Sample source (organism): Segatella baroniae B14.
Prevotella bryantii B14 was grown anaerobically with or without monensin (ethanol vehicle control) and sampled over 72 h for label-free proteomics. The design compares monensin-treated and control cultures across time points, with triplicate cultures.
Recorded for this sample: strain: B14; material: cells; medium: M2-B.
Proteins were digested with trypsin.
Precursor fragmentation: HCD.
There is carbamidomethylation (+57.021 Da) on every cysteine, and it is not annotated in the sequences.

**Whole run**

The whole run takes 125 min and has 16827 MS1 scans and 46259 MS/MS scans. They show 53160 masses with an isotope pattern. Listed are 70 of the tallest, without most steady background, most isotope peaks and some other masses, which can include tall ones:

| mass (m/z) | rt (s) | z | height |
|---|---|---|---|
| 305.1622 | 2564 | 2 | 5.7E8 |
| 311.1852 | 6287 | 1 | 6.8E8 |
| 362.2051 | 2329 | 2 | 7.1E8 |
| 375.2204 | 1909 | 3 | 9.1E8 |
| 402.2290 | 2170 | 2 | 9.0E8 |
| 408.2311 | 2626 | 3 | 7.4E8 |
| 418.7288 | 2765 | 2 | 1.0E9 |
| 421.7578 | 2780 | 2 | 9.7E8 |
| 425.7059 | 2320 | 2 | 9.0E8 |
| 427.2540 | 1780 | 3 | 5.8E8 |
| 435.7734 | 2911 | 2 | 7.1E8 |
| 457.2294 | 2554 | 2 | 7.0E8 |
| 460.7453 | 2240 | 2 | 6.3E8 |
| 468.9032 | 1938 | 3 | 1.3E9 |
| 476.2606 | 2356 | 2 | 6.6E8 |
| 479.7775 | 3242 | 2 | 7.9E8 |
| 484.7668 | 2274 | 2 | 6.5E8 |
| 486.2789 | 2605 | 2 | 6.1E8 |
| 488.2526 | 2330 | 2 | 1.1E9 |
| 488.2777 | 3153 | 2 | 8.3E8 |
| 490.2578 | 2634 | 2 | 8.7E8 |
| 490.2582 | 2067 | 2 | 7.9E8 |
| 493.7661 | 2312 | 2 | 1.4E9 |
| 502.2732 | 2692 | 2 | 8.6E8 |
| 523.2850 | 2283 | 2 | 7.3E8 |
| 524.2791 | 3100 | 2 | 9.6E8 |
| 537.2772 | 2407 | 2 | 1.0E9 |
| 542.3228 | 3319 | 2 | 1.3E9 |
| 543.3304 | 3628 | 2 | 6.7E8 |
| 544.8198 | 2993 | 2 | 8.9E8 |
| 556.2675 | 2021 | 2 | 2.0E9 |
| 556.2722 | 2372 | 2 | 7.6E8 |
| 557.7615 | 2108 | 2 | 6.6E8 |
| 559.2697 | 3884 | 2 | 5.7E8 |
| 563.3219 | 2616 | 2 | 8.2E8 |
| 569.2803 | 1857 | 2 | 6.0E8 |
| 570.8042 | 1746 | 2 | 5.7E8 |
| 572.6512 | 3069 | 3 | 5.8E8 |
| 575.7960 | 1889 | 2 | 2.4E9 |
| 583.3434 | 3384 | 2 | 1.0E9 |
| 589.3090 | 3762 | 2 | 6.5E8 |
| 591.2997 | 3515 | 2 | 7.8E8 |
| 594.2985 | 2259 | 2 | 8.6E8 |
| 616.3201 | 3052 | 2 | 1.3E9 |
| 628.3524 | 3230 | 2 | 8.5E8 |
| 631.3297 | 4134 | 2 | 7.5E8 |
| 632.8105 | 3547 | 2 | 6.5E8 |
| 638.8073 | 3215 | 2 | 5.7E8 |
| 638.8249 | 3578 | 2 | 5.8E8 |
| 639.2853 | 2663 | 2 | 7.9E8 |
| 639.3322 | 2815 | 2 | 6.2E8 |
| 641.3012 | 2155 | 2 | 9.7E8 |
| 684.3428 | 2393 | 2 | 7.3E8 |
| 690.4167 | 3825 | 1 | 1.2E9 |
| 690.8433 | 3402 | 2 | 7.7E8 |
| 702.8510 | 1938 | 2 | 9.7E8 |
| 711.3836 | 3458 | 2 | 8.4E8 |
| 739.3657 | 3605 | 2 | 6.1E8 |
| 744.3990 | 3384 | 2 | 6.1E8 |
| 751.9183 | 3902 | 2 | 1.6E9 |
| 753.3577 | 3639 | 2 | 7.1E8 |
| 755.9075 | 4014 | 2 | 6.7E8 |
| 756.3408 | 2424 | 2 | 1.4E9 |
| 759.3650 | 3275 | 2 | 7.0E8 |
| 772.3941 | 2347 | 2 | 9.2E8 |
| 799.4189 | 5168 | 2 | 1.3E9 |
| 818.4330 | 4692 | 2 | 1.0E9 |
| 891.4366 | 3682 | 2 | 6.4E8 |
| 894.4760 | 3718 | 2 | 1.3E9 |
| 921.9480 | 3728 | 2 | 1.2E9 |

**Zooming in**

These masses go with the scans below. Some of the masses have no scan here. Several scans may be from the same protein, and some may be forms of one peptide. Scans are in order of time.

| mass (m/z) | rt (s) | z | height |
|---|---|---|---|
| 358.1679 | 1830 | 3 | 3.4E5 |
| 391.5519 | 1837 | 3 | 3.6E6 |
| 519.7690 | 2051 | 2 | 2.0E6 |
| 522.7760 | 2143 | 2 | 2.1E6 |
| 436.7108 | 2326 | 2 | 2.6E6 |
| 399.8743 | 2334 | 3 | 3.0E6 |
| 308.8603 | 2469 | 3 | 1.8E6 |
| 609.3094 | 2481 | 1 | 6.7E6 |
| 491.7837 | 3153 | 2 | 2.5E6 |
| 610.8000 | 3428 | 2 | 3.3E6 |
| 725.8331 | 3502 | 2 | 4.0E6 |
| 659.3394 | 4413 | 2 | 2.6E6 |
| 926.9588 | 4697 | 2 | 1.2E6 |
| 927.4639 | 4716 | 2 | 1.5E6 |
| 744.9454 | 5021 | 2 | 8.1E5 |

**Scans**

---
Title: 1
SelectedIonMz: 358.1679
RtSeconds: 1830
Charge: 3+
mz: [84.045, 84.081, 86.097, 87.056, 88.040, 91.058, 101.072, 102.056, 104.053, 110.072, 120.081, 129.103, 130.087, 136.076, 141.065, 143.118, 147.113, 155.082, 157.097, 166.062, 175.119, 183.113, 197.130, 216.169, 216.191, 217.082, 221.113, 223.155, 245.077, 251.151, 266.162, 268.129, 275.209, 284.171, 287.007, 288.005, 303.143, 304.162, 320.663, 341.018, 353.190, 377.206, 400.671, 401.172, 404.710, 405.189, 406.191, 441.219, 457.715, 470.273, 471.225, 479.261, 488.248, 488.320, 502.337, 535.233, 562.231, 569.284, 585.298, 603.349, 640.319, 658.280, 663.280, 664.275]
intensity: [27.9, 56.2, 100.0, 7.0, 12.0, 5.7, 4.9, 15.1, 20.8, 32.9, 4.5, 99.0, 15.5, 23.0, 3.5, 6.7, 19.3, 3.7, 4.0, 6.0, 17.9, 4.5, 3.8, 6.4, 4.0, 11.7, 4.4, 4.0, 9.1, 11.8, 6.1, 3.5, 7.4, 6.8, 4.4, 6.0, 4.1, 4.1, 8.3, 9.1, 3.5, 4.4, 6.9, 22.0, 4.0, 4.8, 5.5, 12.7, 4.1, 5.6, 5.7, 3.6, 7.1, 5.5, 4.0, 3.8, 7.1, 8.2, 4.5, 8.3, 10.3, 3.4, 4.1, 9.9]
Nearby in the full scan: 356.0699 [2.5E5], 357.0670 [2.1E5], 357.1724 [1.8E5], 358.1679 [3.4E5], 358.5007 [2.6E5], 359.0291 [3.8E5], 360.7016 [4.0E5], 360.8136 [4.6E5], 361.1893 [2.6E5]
Ion assignments: 86.097 is imm L/I, 129.103 is y_1-H2O, 84.081 is imm K-NH3, 110.072 is imm H, 84.045 is imm E-H2O, 136.076 is imm Y, 104.053 is imm M, 147.113 is y_1, 130.087 is y_1-NH3, 102.056 is imm E, 88.040 is imm D, 284.171 is y_2, 266.162 is y_2-H2O, 471.225 is y_7++, 404.710 is y_6-H2O++
Top hit: MDEYHLHK
Posterior probability: 50%

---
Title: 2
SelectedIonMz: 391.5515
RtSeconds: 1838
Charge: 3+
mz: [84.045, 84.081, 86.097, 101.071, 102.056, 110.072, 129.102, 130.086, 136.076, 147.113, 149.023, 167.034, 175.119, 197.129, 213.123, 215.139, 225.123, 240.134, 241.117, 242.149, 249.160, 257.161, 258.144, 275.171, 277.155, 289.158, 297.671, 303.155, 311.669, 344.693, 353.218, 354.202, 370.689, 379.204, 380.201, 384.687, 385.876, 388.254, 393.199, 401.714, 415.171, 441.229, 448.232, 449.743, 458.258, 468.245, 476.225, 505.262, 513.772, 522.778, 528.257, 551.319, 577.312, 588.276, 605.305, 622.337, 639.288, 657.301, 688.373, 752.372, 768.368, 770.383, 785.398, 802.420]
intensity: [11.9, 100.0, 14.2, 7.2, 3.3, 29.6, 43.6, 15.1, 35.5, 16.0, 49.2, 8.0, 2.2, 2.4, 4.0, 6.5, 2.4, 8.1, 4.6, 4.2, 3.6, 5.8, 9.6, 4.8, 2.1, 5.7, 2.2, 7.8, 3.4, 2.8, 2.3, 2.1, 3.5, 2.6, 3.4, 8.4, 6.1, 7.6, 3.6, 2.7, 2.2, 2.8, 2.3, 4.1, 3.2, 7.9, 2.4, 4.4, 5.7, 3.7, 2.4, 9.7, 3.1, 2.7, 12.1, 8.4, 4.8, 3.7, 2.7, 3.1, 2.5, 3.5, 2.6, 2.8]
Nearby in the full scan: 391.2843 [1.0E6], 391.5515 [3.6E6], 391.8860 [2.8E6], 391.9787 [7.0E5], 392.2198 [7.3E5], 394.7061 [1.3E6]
Ion assignments: 84.081 is imm K-NH3, 129.102 is y_1-H2O, 136.076 is imm Y, 110.072 is imm H, 147.113 is y_1, 130.086 is y_1-NH3, 86.097 is imm L/I, 605.305 is b_5-NH3, 84.045 is imm E-H2O, 551.319 is y_4, 258.144 is b_2, 622.337 is b_5, 384.687 is b_6-NH3++, 240.134 is b_2-H2O, 468.245 is b_4-NH3, 303.155 is b_5-NH3++, 388.254 is y_3, 101.071 is imm Q, 385.876 is precursor-NH3+++, 257.161 is y_2-H2O, 513.772 is b_8++, 275.171 is y_2, 241.117 is b_2-NH3, 505.262 is b_8-NH3++, 242.149 is internal LQ, 449.743 is b_7++, 522.778 is y_8++, 249.160 is internal YL-CO, 393.199 is b_6++, 311.669 is b_5++, 102.056 is imm E, 458.258 is y_7++, 344.693 is y_5++, 441.229 is b_7-NH3++, 802.420 is y_6, 401.714 is y_6++, 688.373 is y_5, 785.398 is b_6, 768.368 is b_6-NH3, 528.257 is internal LNHY, 353.218 is b_3-H2O, 415.171 is internal NHY, 277.155 is internal YL, 354.202 is b_3-NH3
Top hit: KELNHYLQK
Posterior probability: 99%

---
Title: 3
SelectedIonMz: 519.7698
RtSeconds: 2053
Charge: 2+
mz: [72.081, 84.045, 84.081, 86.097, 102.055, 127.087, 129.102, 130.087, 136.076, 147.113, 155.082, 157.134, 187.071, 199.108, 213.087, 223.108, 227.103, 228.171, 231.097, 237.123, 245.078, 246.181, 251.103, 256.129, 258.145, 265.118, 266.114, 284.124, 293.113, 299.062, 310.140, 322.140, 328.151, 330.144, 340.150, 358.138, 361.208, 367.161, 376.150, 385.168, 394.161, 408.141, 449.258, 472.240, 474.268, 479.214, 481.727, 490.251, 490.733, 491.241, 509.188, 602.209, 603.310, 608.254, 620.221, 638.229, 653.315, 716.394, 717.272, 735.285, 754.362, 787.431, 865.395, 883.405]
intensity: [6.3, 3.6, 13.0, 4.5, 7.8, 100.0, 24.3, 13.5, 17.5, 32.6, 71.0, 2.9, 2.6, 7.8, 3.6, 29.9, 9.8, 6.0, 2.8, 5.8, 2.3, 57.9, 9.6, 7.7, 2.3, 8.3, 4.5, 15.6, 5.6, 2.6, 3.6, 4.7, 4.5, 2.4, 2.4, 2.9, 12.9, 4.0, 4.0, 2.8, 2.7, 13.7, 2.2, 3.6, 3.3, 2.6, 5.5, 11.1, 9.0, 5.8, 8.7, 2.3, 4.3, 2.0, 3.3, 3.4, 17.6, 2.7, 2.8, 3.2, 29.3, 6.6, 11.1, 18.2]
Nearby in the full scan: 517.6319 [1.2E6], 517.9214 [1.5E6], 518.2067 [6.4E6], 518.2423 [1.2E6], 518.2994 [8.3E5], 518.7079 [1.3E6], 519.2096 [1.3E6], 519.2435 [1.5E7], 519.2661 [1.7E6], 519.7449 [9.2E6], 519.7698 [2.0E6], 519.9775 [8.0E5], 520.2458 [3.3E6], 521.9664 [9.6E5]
Ion assignments: 147.113 is y_1, 223.108 is a_2, 129.102 is y_1-H2O, 136.076 is imm Y, 130.087 is y_1-NH3, 84.081 is imm K-NH3, 251.103 is b_2, 102.055 is imm E, 787.431 is y_7, 322.140 is b_3, 86.097 is imm L/I, 603.310 is y_5, 84.045 is imm E-H2O, 474.268 is y_4, 716.394 is y_6, 258.145 is y_2-NH3
Top hit: SYAIEAQQK isolated at M+1
Posterior probability: 85%

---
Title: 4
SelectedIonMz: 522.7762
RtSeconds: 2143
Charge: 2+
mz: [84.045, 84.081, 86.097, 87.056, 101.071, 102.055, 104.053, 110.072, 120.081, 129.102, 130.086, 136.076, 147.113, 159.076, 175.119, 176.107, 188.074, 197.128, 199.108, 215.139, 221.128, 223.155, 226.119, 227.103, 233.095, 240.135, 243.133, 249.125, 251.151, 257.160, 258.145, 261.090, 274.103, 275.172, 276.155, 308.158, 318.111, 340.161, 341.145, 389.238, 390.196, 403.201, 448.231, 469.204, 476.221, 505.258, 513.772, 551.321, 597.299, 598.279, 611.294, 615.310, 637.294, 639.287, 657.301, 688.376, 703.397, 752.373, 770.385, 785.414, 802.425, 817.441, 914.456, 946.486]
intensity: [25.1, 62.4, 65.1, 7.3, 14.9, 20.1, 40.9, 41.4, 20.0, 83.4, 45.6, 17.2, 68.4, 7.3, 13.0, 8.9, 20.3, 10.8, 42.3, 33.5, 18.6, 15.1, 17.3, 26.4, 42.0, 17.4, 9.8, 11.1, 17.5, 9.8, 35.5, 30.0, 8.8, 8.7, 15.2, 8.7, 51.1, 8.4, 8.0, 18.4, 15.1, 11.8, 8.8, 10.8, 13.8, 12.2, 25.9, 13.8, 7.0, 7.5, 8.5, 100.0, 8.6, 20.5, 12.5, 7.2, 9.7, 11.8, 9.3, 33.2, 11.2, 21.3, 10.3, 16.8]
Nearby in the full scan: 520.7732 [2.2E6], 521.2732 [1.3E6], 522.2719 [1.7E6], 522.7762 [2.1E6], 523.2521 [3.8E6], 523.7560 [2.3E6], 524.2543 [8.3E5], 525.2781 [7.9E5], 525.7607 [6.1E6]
Against scan 2, the neutral mass is about 128.09 Da lighter. Shared peaks include scan 2's y_1, y_2, y_4, y_5 and y_6. Moved by the same mass: scan 2's b_6 to 657.301 (b_5 here).
Ion assignments: 129.102 is y_1-H2O, 147.113 is y_1, 86.097 is imm L/I, 84.081 is imm K-NH3, 130.086 is y_1-NH3, 110.072 is imm H, 258.145 is y_2-NH3, 215.139 is a_2, 513.772 is precursor-H2O++, 84.045 is imm E-H2O, 639.287 is b_5-H2O, 102.055 is a_1, 136.076 is imm Y, 101.071 is imm Q, 551.321 is y_4, 476.221 is b_4-H2O, 657.301 is b_5, 752.373 is b_6-H2O, 802.425 is y_6, 257.160 is y_2-H2O, 243.133 is b_2, 770.385 is b_6, 275.172 is y_2, 87.056 is imm N, 688.376 is y_5
Top hit: ELNHYLQK
Posterior probability: 99%

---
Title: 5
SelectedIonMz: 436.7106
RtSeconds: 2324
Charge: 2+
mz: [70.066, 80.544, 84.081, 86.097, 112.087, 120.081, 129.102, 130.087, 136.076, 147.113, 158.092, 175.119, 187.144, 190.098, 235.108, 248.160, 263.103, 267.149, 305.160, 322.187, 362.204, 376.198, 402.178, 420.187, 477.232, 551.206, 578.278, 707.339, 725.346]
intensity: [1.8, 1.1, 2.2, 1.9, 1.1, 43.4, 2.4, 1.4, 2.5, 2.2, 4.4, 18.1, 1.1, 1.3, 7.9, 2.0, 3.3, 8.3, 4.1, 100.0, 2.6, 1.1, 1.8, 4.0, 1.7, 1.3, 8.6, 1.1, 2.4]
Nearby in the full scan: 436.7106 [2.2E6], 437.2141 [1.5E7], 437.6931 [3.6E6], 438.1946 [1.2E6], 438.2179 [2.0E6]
Ion assignments: 120.081 is imm F, 578.278 is y_5, 267.149 is a_2, 362.204 is y_3, 129.102 is y_1-H2O, 725.346 is y_6, 84.081 is imm K-NH3, 147.113 is y_1, 248.160 is y_2, 477.232 is y_4, 130.087 is y_1-NH3, 707.339 is y_6-H2O
Top hit: FFTDNTK
Posterior probability: 99%

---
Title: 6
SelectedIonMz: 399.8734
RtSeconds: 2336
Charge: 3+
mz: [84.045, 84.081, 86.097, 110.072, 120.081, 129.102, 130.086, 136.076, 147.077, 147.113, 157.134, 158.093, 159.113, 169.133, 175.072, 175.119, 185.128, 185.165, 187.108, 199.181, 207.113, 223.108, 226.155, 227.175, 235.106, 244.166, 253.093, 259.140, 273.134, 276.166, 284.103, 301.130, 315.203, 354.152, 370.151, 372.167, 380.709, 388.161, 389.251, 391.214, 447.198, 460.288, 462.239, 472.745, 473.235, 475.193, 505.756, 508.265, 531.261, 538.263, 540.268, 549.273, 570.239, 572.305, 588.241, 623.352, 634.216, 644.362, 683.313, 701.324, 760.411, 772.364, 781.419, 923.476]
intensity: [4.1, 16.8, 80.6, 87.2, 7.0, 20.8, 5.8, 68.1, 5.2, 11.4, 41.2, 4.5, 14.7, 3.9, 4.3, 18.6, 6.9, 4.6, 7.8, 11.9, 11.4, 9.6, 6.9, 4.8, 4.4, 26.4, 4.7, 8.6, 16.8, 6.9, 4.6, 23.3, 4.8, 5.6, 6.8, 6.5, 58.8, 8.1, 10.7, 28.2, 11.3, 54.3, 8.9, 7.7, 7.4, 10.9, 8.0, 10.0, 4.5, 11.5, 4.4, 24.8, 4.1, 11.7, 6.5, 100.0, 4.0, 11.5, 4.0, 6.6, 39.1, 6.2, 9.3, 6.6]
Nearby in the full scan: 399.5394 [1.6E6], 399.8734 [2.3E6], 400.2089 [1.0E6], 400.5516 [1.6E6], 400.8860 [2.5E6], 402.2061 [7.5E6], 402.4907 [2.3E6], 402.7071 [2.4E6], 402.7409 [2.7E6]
Ion assignments: 623.352 is y_5, 110.072 is imm H, 86.097 is imm L/I, 136.076 is imm Y, 380.709 is y_6++, 460.288 is y_4, 157.134 is internal AI-CO, 760.411 is y_6, 549.273 is y_9++, 301.130 is internal YH, 175.119 is y_1, 273.134 is internal YH-CO, 159.113 is a_2, 207.113 is internal YA-CO, 475.193 is internal SSYH, 389.251 is y_3, 462.239 is y_7++, 259.140 is y_2-NH3, 388.161 is internal SYH, 505.756 is y_8++, 187.108 is b_2, 276.166 is y_2, 185.128 is internal AI, 370.151 is internal SYH-H2O, 923.476 is y_7, 372.167 is internal HYA, 147.077 is internal SS-CO, 158.093 is y_1-NH3, 540.268 is y_9-H2O++, 235.106 is internal YA, 175.072 is internal SS
Top hit: VSSYHYAITR isolated at M+1
Posterior probability: 99%

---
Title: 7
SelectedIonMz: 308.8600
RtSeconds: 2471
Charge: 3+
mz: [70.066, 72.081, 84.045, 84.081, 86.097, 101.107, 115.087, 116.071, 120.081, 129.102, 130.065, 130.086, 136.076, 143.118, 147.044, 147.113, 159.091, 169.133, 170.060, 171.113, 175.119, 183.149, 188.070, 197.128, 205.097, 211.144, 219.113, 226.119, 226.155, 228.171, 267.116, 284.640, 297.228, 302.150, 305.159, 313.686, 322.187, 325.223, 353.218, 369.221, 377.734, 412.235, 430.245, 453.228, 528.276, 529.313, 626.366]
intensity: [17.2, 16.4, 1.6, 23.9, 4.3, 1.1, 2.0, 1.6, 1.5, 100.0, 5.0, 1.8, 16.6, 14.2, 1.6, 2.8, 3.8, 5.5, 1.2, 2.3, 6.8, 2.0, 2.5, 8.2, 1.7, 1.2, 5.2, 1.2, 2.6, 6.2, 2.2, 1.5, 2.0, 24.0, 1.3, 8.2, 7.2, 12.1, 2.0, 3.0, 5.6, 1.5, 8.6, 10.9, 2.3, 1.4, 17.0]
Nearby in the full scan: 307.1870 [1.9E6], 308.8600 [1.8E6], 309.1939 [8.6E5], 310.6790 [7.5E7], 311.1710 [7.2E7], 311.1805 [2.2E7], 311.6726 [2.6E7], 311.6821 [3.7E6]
Ion assignments: 302.150 is y_2, 84.081 is imm K-NH3, 70.066 is imm P, 626.366 is y_5, 72.081 is imm V, 143.118 is a_2, 325.223 is internal VKP, 430.245 is y_3, 313.686 is y_5++, 377.734 is y_6++, 159.091 is imm W, 369.221 is y_6-NH3++, 171.113 is b_2, 205.097 is y_1, 412.235 is y_3-H2O, 529.313 is y_4, 101.107 is imm K
Top hit: AVKPVKPW
Posterior probability: 99%

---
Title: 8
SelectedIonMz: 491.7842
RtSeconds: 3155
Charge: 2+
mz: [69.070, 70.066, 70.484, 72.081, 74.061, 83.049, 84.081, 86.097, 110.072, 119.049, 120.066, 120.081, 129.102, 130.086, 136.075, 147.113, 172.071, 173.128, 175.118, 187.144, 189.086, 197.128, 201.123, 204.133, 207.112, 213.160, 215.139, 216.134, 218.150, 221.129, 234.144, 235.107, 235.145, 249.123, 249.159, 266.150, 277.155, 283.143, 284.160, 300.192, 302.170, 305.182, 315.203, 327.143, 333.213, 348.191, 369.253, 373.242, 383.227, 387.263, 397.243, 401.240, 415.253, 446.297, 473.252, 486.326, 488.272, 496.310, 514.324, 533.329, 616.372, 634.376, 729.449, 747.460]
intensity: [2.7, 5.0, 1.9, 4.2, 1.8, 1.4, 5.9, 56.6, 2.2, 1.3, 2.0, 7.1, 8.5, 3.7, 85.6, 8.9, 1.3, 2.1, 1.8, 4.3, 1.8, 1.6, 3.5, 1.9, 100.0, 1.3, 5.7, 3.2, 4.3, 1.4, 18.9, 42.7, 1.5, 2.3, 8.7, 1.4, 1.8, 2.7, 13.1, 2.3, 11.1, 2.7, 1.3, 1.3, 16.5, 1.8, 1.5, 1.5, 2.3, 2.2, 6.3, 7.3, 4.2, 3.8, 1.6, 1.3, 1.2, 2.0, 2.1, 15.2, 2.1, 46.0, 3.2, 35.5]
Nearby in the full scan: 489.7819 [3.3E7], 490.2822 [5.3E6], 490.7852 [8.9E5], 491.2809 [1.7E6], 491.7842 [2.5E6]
Ion assignments: 207.112 is a_2, 136.075 is imm Y, 86.097 is imm L/I, 634.376 is y_6, 235.107 is b_2, 747.460 is y_7, 234.144 is y_2, 333.213 is y_3, 533.329 is y_5, 284.160 is internal ITS-H2O, 302.170 is internal ITS, 147.113 is y_1, 249.159 is internal YI-CO, 129.102 is y_1-H2O, 401.240 is internal TSIV, 84.081 is imm K-NH3, 215.139 is y_4-NH3++, 415.253 is internal ITSI, 72.081 is imm V, 446.297 is y_4, 130.086 is y_1-NH3, 201.123 is internal SI, 216.134 is y_2-H2O, 729.449 is y_7-H2O, 300.192 is internal SIV, 173.128 is internal SI-CO, 74.061 is imm T, 277.155 is internal YI, 348.191 is b_3, 189.086 is internal TS, 213.160 is internal IV, 315.203 is y_3-H2O
Top hit: AYITSIVSK isolated at M+1
Posterior probability: 99%

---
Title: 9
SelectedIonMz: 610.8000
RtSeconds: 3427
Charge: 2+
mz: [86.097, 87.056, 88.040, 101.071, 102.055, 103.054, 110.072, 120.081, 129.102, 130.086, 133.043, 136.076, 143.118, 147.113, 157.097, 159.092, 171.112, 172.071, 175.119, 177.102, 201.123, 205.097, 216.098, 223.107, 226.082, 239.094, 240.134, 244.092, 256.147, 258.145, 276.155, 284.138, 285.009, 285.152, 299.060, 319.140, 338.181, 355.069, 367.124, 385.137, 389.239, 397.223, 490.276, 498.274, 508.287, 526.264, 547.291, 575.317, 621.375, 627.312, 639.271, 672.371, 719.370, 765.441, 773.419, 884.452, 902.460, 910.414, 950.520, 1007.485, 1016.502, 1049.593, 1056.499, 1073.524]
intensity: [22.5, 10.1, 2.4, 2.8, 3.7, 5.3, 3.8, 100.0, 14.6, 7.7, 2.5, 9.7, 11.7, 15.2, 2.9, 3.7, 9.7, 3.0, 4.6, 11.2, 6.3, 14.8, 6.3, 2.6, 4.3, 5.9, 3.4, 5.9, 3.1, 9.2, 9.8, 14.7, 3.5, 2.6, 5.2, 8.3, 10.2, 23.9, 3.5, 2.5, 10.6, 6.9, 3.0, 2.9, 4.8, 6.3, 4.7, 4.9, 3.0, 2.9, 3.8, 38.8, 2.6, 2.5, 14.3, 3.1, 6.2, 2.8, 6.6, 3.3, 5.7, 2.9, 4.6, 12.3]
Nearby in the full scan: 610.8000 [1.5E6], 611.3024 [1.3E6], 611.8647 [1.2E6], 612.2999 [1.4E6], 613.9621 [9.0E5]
Ion assignments: 120.081 is imm F, 672.371 is y_5, 86.097 is imm L/I, 147.113 is y_1, 205.097 is b_2, 284.138 is internal PW, 129.102 is y_1-H2O, 773.419 is y_6, 1073.524 is y_9, 177.102 is a_2, 389.239 is y_3, 87.056 is imm N, 276.155 is y_2, 258.145 is y_2-H2O, 319.140 is b_3, 130.086 is y_1-NH3, 397.223 is internal PWI, 526.264 is internal PWIE, 216.098 is internal NE-CO, 902.460 is y_7, 244.092 is internal NE, 1016.502 is y_8, 575.317 is y_4, 226.082 is internal NE-H2O, 159.092 is imm W, 102.055 is imm E, 884.452 is y_7-H2O, 172.071 is internal GN, 498.274 is internal TPWI
Top hit: FGNETPWIEK
Posterior probability: 99%

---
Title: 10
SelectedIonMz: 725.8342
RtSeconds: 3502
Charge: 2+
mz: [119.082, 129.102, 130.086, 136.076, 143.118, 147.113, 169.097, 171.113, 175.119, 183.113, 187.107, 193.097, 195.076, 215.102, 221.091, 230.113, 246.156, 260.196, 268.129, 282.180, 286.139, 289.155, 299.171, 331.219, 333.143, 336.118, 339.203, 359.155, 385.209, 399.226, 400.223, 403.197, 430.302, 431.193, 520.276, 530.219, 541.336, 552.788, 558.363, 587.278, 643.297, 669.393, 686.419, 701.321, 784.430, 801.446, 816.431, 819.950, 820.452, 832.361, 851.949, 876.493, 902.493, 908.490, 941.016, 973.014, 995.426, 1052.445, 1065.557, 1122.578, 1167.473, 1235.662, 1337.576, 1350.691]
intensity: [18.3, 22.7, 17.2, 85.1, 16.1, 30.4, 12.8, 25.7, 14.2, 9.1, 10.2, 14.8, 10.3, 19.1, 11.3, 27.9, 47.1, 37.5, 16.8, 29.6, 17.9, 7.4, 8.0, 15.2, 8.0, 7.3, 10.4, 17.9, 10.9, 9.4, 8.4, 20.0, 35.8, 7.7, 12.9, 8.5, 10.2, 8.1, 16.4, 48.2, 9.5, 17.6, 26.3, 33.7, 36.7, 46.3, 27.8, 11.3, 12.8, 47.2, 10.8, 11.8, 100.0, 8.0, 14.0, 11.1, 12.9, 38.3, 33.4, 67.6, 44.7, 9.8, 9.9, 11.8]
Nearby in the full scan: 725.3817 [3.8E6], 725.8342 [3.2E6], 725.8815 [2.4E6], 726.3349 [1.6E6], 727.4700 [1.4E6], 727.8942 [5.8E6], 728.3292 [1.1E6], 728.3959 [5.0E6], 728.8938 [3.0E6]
Ion assignments: 136.076 is imm Y, 587.278 is y_5, 832.361 is y_7, 246.156 is y_2, 1167.473 is y_10, 1052.445 is y_9, 701.321 is y_6, 171.113 is b_2, 286.139 is internal GID, 143.118 is a_2, 175.119 is y_1, 995.426 is y_8, 1337.576 is y_12, 399.226 is b_4, 336.118 is internal DGY
Top hit: IGIDGYMNPEDAR
Posterior probability: 99%

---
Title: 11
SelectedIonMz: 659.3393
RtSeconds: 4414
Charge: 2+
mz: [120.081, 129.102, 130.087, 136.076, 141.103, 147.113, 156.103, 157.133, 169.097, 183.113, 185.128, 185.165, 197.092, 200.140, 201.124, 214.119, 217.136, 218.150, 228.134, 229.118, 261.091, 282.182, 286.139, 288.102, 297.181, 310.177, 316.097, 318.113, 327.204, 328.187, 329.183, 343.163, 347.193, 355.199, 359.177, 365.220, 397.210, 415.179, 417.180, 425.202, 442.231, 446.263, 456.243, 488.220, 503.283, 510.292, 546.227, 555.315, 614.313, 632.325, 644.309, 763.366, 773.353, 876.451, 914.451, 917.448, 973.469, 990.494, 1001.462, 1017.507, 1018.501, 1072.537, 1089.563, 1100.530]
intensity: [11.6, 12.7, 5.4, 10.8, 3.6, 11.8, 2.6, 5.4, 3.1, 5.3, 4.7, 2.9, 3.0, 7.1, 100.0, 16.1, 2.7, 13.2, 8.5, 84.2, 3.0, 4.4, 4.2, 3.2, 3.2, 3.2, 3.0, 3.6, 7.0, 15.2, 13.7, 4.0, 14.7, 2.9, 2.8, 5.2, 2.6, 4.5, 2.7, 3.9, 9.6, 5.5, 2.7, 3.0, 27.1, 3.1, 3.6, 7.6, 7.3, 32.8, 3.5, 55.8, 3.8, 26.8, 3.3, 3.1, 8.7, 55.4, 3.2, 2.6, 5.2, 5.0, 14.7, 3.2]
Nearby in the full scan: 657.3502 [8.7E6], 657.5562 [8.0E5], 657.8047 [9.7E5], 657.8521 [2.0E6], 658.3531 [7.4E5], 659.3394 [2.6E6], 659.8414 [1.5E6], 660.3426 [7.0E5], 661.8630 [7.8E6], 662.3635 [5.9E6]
Ion assignments: 201.124 is a_2, 229.118 is b_2, 763.366 is y_7, 990.494 is y_9, 632.325 is y_6, 503.283 is y_5, 876.451 is y_8, 214.119 is internal VN, 328.187 is b_3, 1089.563 is y_10, 347.193 is y_3, 329.183 is y_3-H2O, 218.150 is y_2, 129.102 is y_1-H2O, 147.113 is y_1, 442.231 is b_4, 973.469 is y_9-NH3, 228.134 is internal NL, 555.315 is b_5, 614.313 is y_6-H2O, 200.140 is y_2-H2O, 327.204 is internal LVN, 446.263 is y_4, 130.087 is y_1-NH3, 1072.537 is y_10-NH3, 286.139 is internal EGV, 425.202 is b_4-NH3, 318.113 is internal MEG, 310.177 is b_3-H2O, 1100.530 is b_10, 261.091 is internal ME, 488.220 is internal NLME, 359.177 is internal NLM, 417.180 is internal MEGV
Top hit: DLVNLMEGVEAK
Posterior probability: 99%

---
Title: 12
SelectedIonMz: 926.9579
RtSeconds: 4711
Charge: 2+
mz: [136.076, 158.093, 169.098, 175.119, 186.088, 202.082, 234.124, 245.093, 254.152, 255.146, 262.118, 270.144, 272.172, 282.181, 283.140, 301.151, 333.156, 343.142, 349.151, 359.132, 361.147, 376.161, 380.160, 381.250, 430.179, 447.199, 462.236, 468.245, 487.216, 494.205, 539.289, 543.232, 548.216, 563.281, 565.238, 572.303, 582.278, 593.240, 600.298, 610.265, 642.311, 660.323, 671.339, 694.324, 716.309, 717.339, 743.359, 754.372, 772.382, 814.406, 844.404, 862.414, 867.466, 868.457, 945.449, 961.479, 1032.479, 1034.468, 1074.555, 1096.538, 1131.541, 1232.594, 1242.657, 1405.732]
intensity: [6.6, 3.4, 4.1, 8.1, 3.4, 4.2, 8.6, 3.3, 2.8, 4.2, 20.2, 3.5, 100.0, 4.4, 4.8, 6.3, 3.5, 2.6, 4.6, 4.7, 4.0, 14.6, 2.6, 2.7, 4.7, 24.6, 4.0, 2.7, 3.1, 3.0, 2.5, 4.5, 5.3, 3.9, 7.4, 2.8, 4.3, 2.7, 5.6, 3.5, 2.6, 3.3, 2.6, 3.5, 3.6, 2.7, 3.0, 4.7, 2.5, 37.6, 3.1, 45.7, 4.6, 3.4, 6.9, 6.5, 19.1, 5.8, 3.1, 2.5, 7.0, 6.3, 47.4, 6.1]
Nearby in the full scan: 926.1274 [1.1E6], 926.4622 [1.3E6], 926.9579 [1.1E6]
Ion assignments: 1242.657 is y_11, 862.414 is y_7, 447.199 is b_4, 262.118 is b_2, 376.161 is b_3, 234.124 is a_2, 136.076 is imm Y, 961.479 is y_8, 1405.732 is y_12, 548.216 is internal MTWE, 359.132 is b_3-NH3, 349.151 is internal NAY, 282.181 is internal PAL, 462.236 is y_3, 563.281 is y_4, 716.309 is internal PAMTWE, 694.324 is y_5, 333.156 is internal FNA, 610.265 is b_5, 245.093 is b_2-NH3, 844.404 is y_7-H2O, 593.240 is b_5-NH3, 381.250 is internal PALV
Top hit: NFNAYPALVPAMTWEK isolated at M+1
Posterior probability: 99%

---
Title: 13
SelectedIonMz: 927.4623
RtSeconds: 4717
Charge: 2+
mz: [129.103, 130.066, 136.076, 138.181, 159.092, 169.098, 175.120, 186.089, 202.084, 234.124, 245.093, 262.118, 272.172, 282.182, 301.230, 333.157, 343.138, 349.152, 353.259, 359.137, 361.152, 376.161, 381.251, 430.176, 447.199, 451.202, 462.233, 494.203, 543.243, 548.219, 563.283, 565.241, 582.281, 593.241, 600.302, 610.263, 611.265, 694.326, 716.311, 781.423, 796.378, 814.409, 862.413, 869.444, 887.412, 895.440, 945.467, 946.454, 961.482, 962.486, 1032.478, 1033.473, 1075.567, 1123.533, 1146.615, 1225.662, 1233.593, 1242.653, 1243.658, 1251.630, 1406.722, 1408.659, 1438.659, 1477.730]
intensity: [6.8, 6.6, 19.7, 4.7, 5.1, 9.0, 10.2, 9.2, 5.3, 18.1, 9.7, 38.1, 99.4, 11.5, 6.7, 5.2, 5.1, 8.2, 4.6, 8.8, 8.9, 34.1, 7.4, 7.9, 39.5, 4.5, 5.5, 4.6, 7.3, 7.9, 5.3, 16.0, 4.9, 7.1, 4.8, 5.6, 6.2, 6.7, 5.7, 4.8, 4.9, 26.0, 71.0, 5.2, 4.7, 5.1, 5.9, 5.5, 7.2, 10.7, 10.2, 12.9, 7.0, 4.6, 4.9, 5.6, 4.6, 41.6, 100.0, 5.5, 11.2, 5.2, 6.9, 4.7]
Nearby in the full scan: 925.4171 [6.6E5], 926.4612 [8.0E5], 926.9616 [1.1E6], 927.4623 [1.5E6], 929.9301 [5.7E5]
Ion assignments: 1243.658 is y_11 13C, 862.413 is y_7, 1242.653 is y_11, 447.199 is b_4, 262.118 is b_2, 376.161 is b_3, 136.076 is imm Y, 234.124 is a_2, 282.182 is internal PAL, 962.486 is y_8 13C, 245.093 is b_2-NH3, 359.137 is b_3-NH3, 349.152 is internal NAY, 430.176 is b_4-NH3, 548.219 is internal MTWE, 381.251 is internal PALV, 961.482 is y_8, 593.241 is b_5-NH3, 129.103 is y_1-H2O, 694.326 is y_5, 611.265 is b_5 13C, 716.311 is internal PAMTWE, 610.263 is b_5, 462.233 is y_3, 563.283 is y_4, 333.157 is internal FNA, 869.444 is y_15++, 159.092 is imm W
Top hit: NFNAYPALVPAMTWEK isolated at M+2
Posterior probability: 99%

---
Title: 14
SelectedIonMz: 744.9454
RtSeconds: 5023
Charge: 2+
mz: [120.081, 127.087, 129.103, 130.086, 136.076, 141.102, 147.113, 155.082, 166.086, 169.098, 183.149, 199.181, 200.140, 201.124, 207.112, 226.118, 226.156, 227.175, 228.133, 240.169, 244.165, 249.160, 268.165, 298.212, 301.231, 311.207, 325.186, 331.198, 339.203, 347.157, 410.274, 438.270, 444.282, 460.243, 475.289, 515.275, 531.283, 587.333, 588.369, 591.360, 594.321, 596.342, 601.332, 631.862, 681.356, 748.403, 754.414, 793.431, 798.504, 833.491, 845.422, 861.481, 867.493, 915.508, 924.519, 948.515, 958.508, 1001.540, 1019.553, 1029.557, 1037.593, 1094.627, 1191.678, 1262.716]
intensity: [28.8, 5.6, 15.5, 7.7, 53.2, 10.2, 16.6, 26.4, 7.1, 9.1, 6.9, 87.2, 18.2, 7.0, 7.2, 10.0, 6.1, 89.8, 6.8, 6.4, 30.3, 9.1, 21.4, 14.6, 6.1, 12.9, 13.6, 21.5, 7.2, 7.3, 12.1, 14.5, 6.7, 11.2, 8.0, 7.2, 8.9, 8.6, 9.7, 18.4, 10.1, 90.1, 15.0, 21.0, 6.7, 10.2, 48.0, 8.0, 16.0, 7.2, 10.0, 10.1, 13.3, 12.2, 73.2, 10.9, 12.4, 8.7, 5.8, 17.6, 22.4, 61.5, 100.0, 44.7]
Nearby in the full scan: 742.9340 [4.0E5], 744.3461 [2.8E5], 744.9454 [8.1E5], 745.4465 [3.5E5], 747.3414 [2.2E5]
Ion assignments: 1191.678 is y_11, 596.342 is y_11++, 227.175 is b_2, 199.181 is a_2, 924.519 is y_8, 1094.627 is y_10, 136.076 is imm Y, 754.414 is y_6, 1262.716 is y_12, 244.165 is y_2, 120.081 is imm F, 155.082 is internal PG, 331.198 is y_3, 268.165 is internal PGL, 631.862 is y_12++, 147.113 is y_1, 129.103 is y_1-H2O, 601.332 is internal PGLGIY, 298.212 is b_3, 438.270 is internal PGLGI, 325.186 is internal PGLG, 867.493 is y_7, 141.102 is internal AP-CO, 226.118 is internal APG, 169.098 is internal AP, 587.333 is y_11-H2O++, 130.086 is y_1-NH3, 339.203 is internal IAPG, 201.124 is internal LS, 228.133 is internal GLG, 444.282 is y_4, 226.156 is y_2-H2O, 127.087 is internal PG-CO
Top hit: IIAPGLGIYFLSPK
Posterior probability: 99%
Further peaks fit a co-eluting peptide: VGLIM[+15.9949]GVVTDMEGNPLIGATVK, 3+, precursor 744.07. Ions: 475.289 is y_5, 588.369 is y_6, 798.504 is y_8, 1001.540 is b_10

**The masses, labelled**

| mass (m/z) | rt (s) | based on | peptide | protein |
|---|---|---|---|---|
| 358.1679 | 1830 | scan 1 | MDEYHLHK (uncertain) | Isocitrate dehydrogenase [NADP] (D8DY21), if the peptide is right |
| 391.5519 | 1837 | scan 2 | KELNHYLQK | yngK |
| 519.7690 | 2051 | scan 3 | SYAIEAQQK isolated at M+1 | yngK |
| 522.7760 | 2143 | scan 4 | ELNHYLQK | yngK |
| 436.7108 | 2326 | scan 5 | FFTDNTK | yngK |
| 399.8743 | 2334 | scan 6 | VSSYHYAITR isolated at M+1 | yngK |
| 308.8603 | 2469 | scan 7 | AVKPVKPW | yngK |
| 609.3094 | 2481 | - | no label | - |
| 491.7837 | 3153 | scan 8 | AYITSIVSK isolated at M+1 | yngK |
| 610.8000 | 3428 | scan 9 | FGNETPWIEK | yngK |
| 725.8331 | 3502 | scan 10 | IGIDGYMNPEDAR | yngK |
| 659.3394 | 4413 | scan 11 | DLVNLMEGVEAK | Isocitrate dehydrogenase [NADP] (D8DY21) |
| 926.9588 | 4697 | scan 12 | NFNAYPALVPAMTWEK isolated at M+1 | yngK |
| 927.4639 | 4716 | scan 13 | NFNAYPALVPAMTWEK isolated at M+2 | yngK |
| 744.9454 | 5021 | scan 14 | IIAPGLGIYFLSPK | yngK |

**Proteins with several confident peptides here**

- Scans 2, 3, 4, 5, 6, 7, 8, 9, 10, 12, 13 and 14: 11 peptides of YngK protein (yngK, D8DY62, Segatella baroniae). These scans cover residues 175-187, 230-238, 242-249, 319-332, 362-368, 376-391, 425-443, 447-456 and 458-466 of its 478 residues.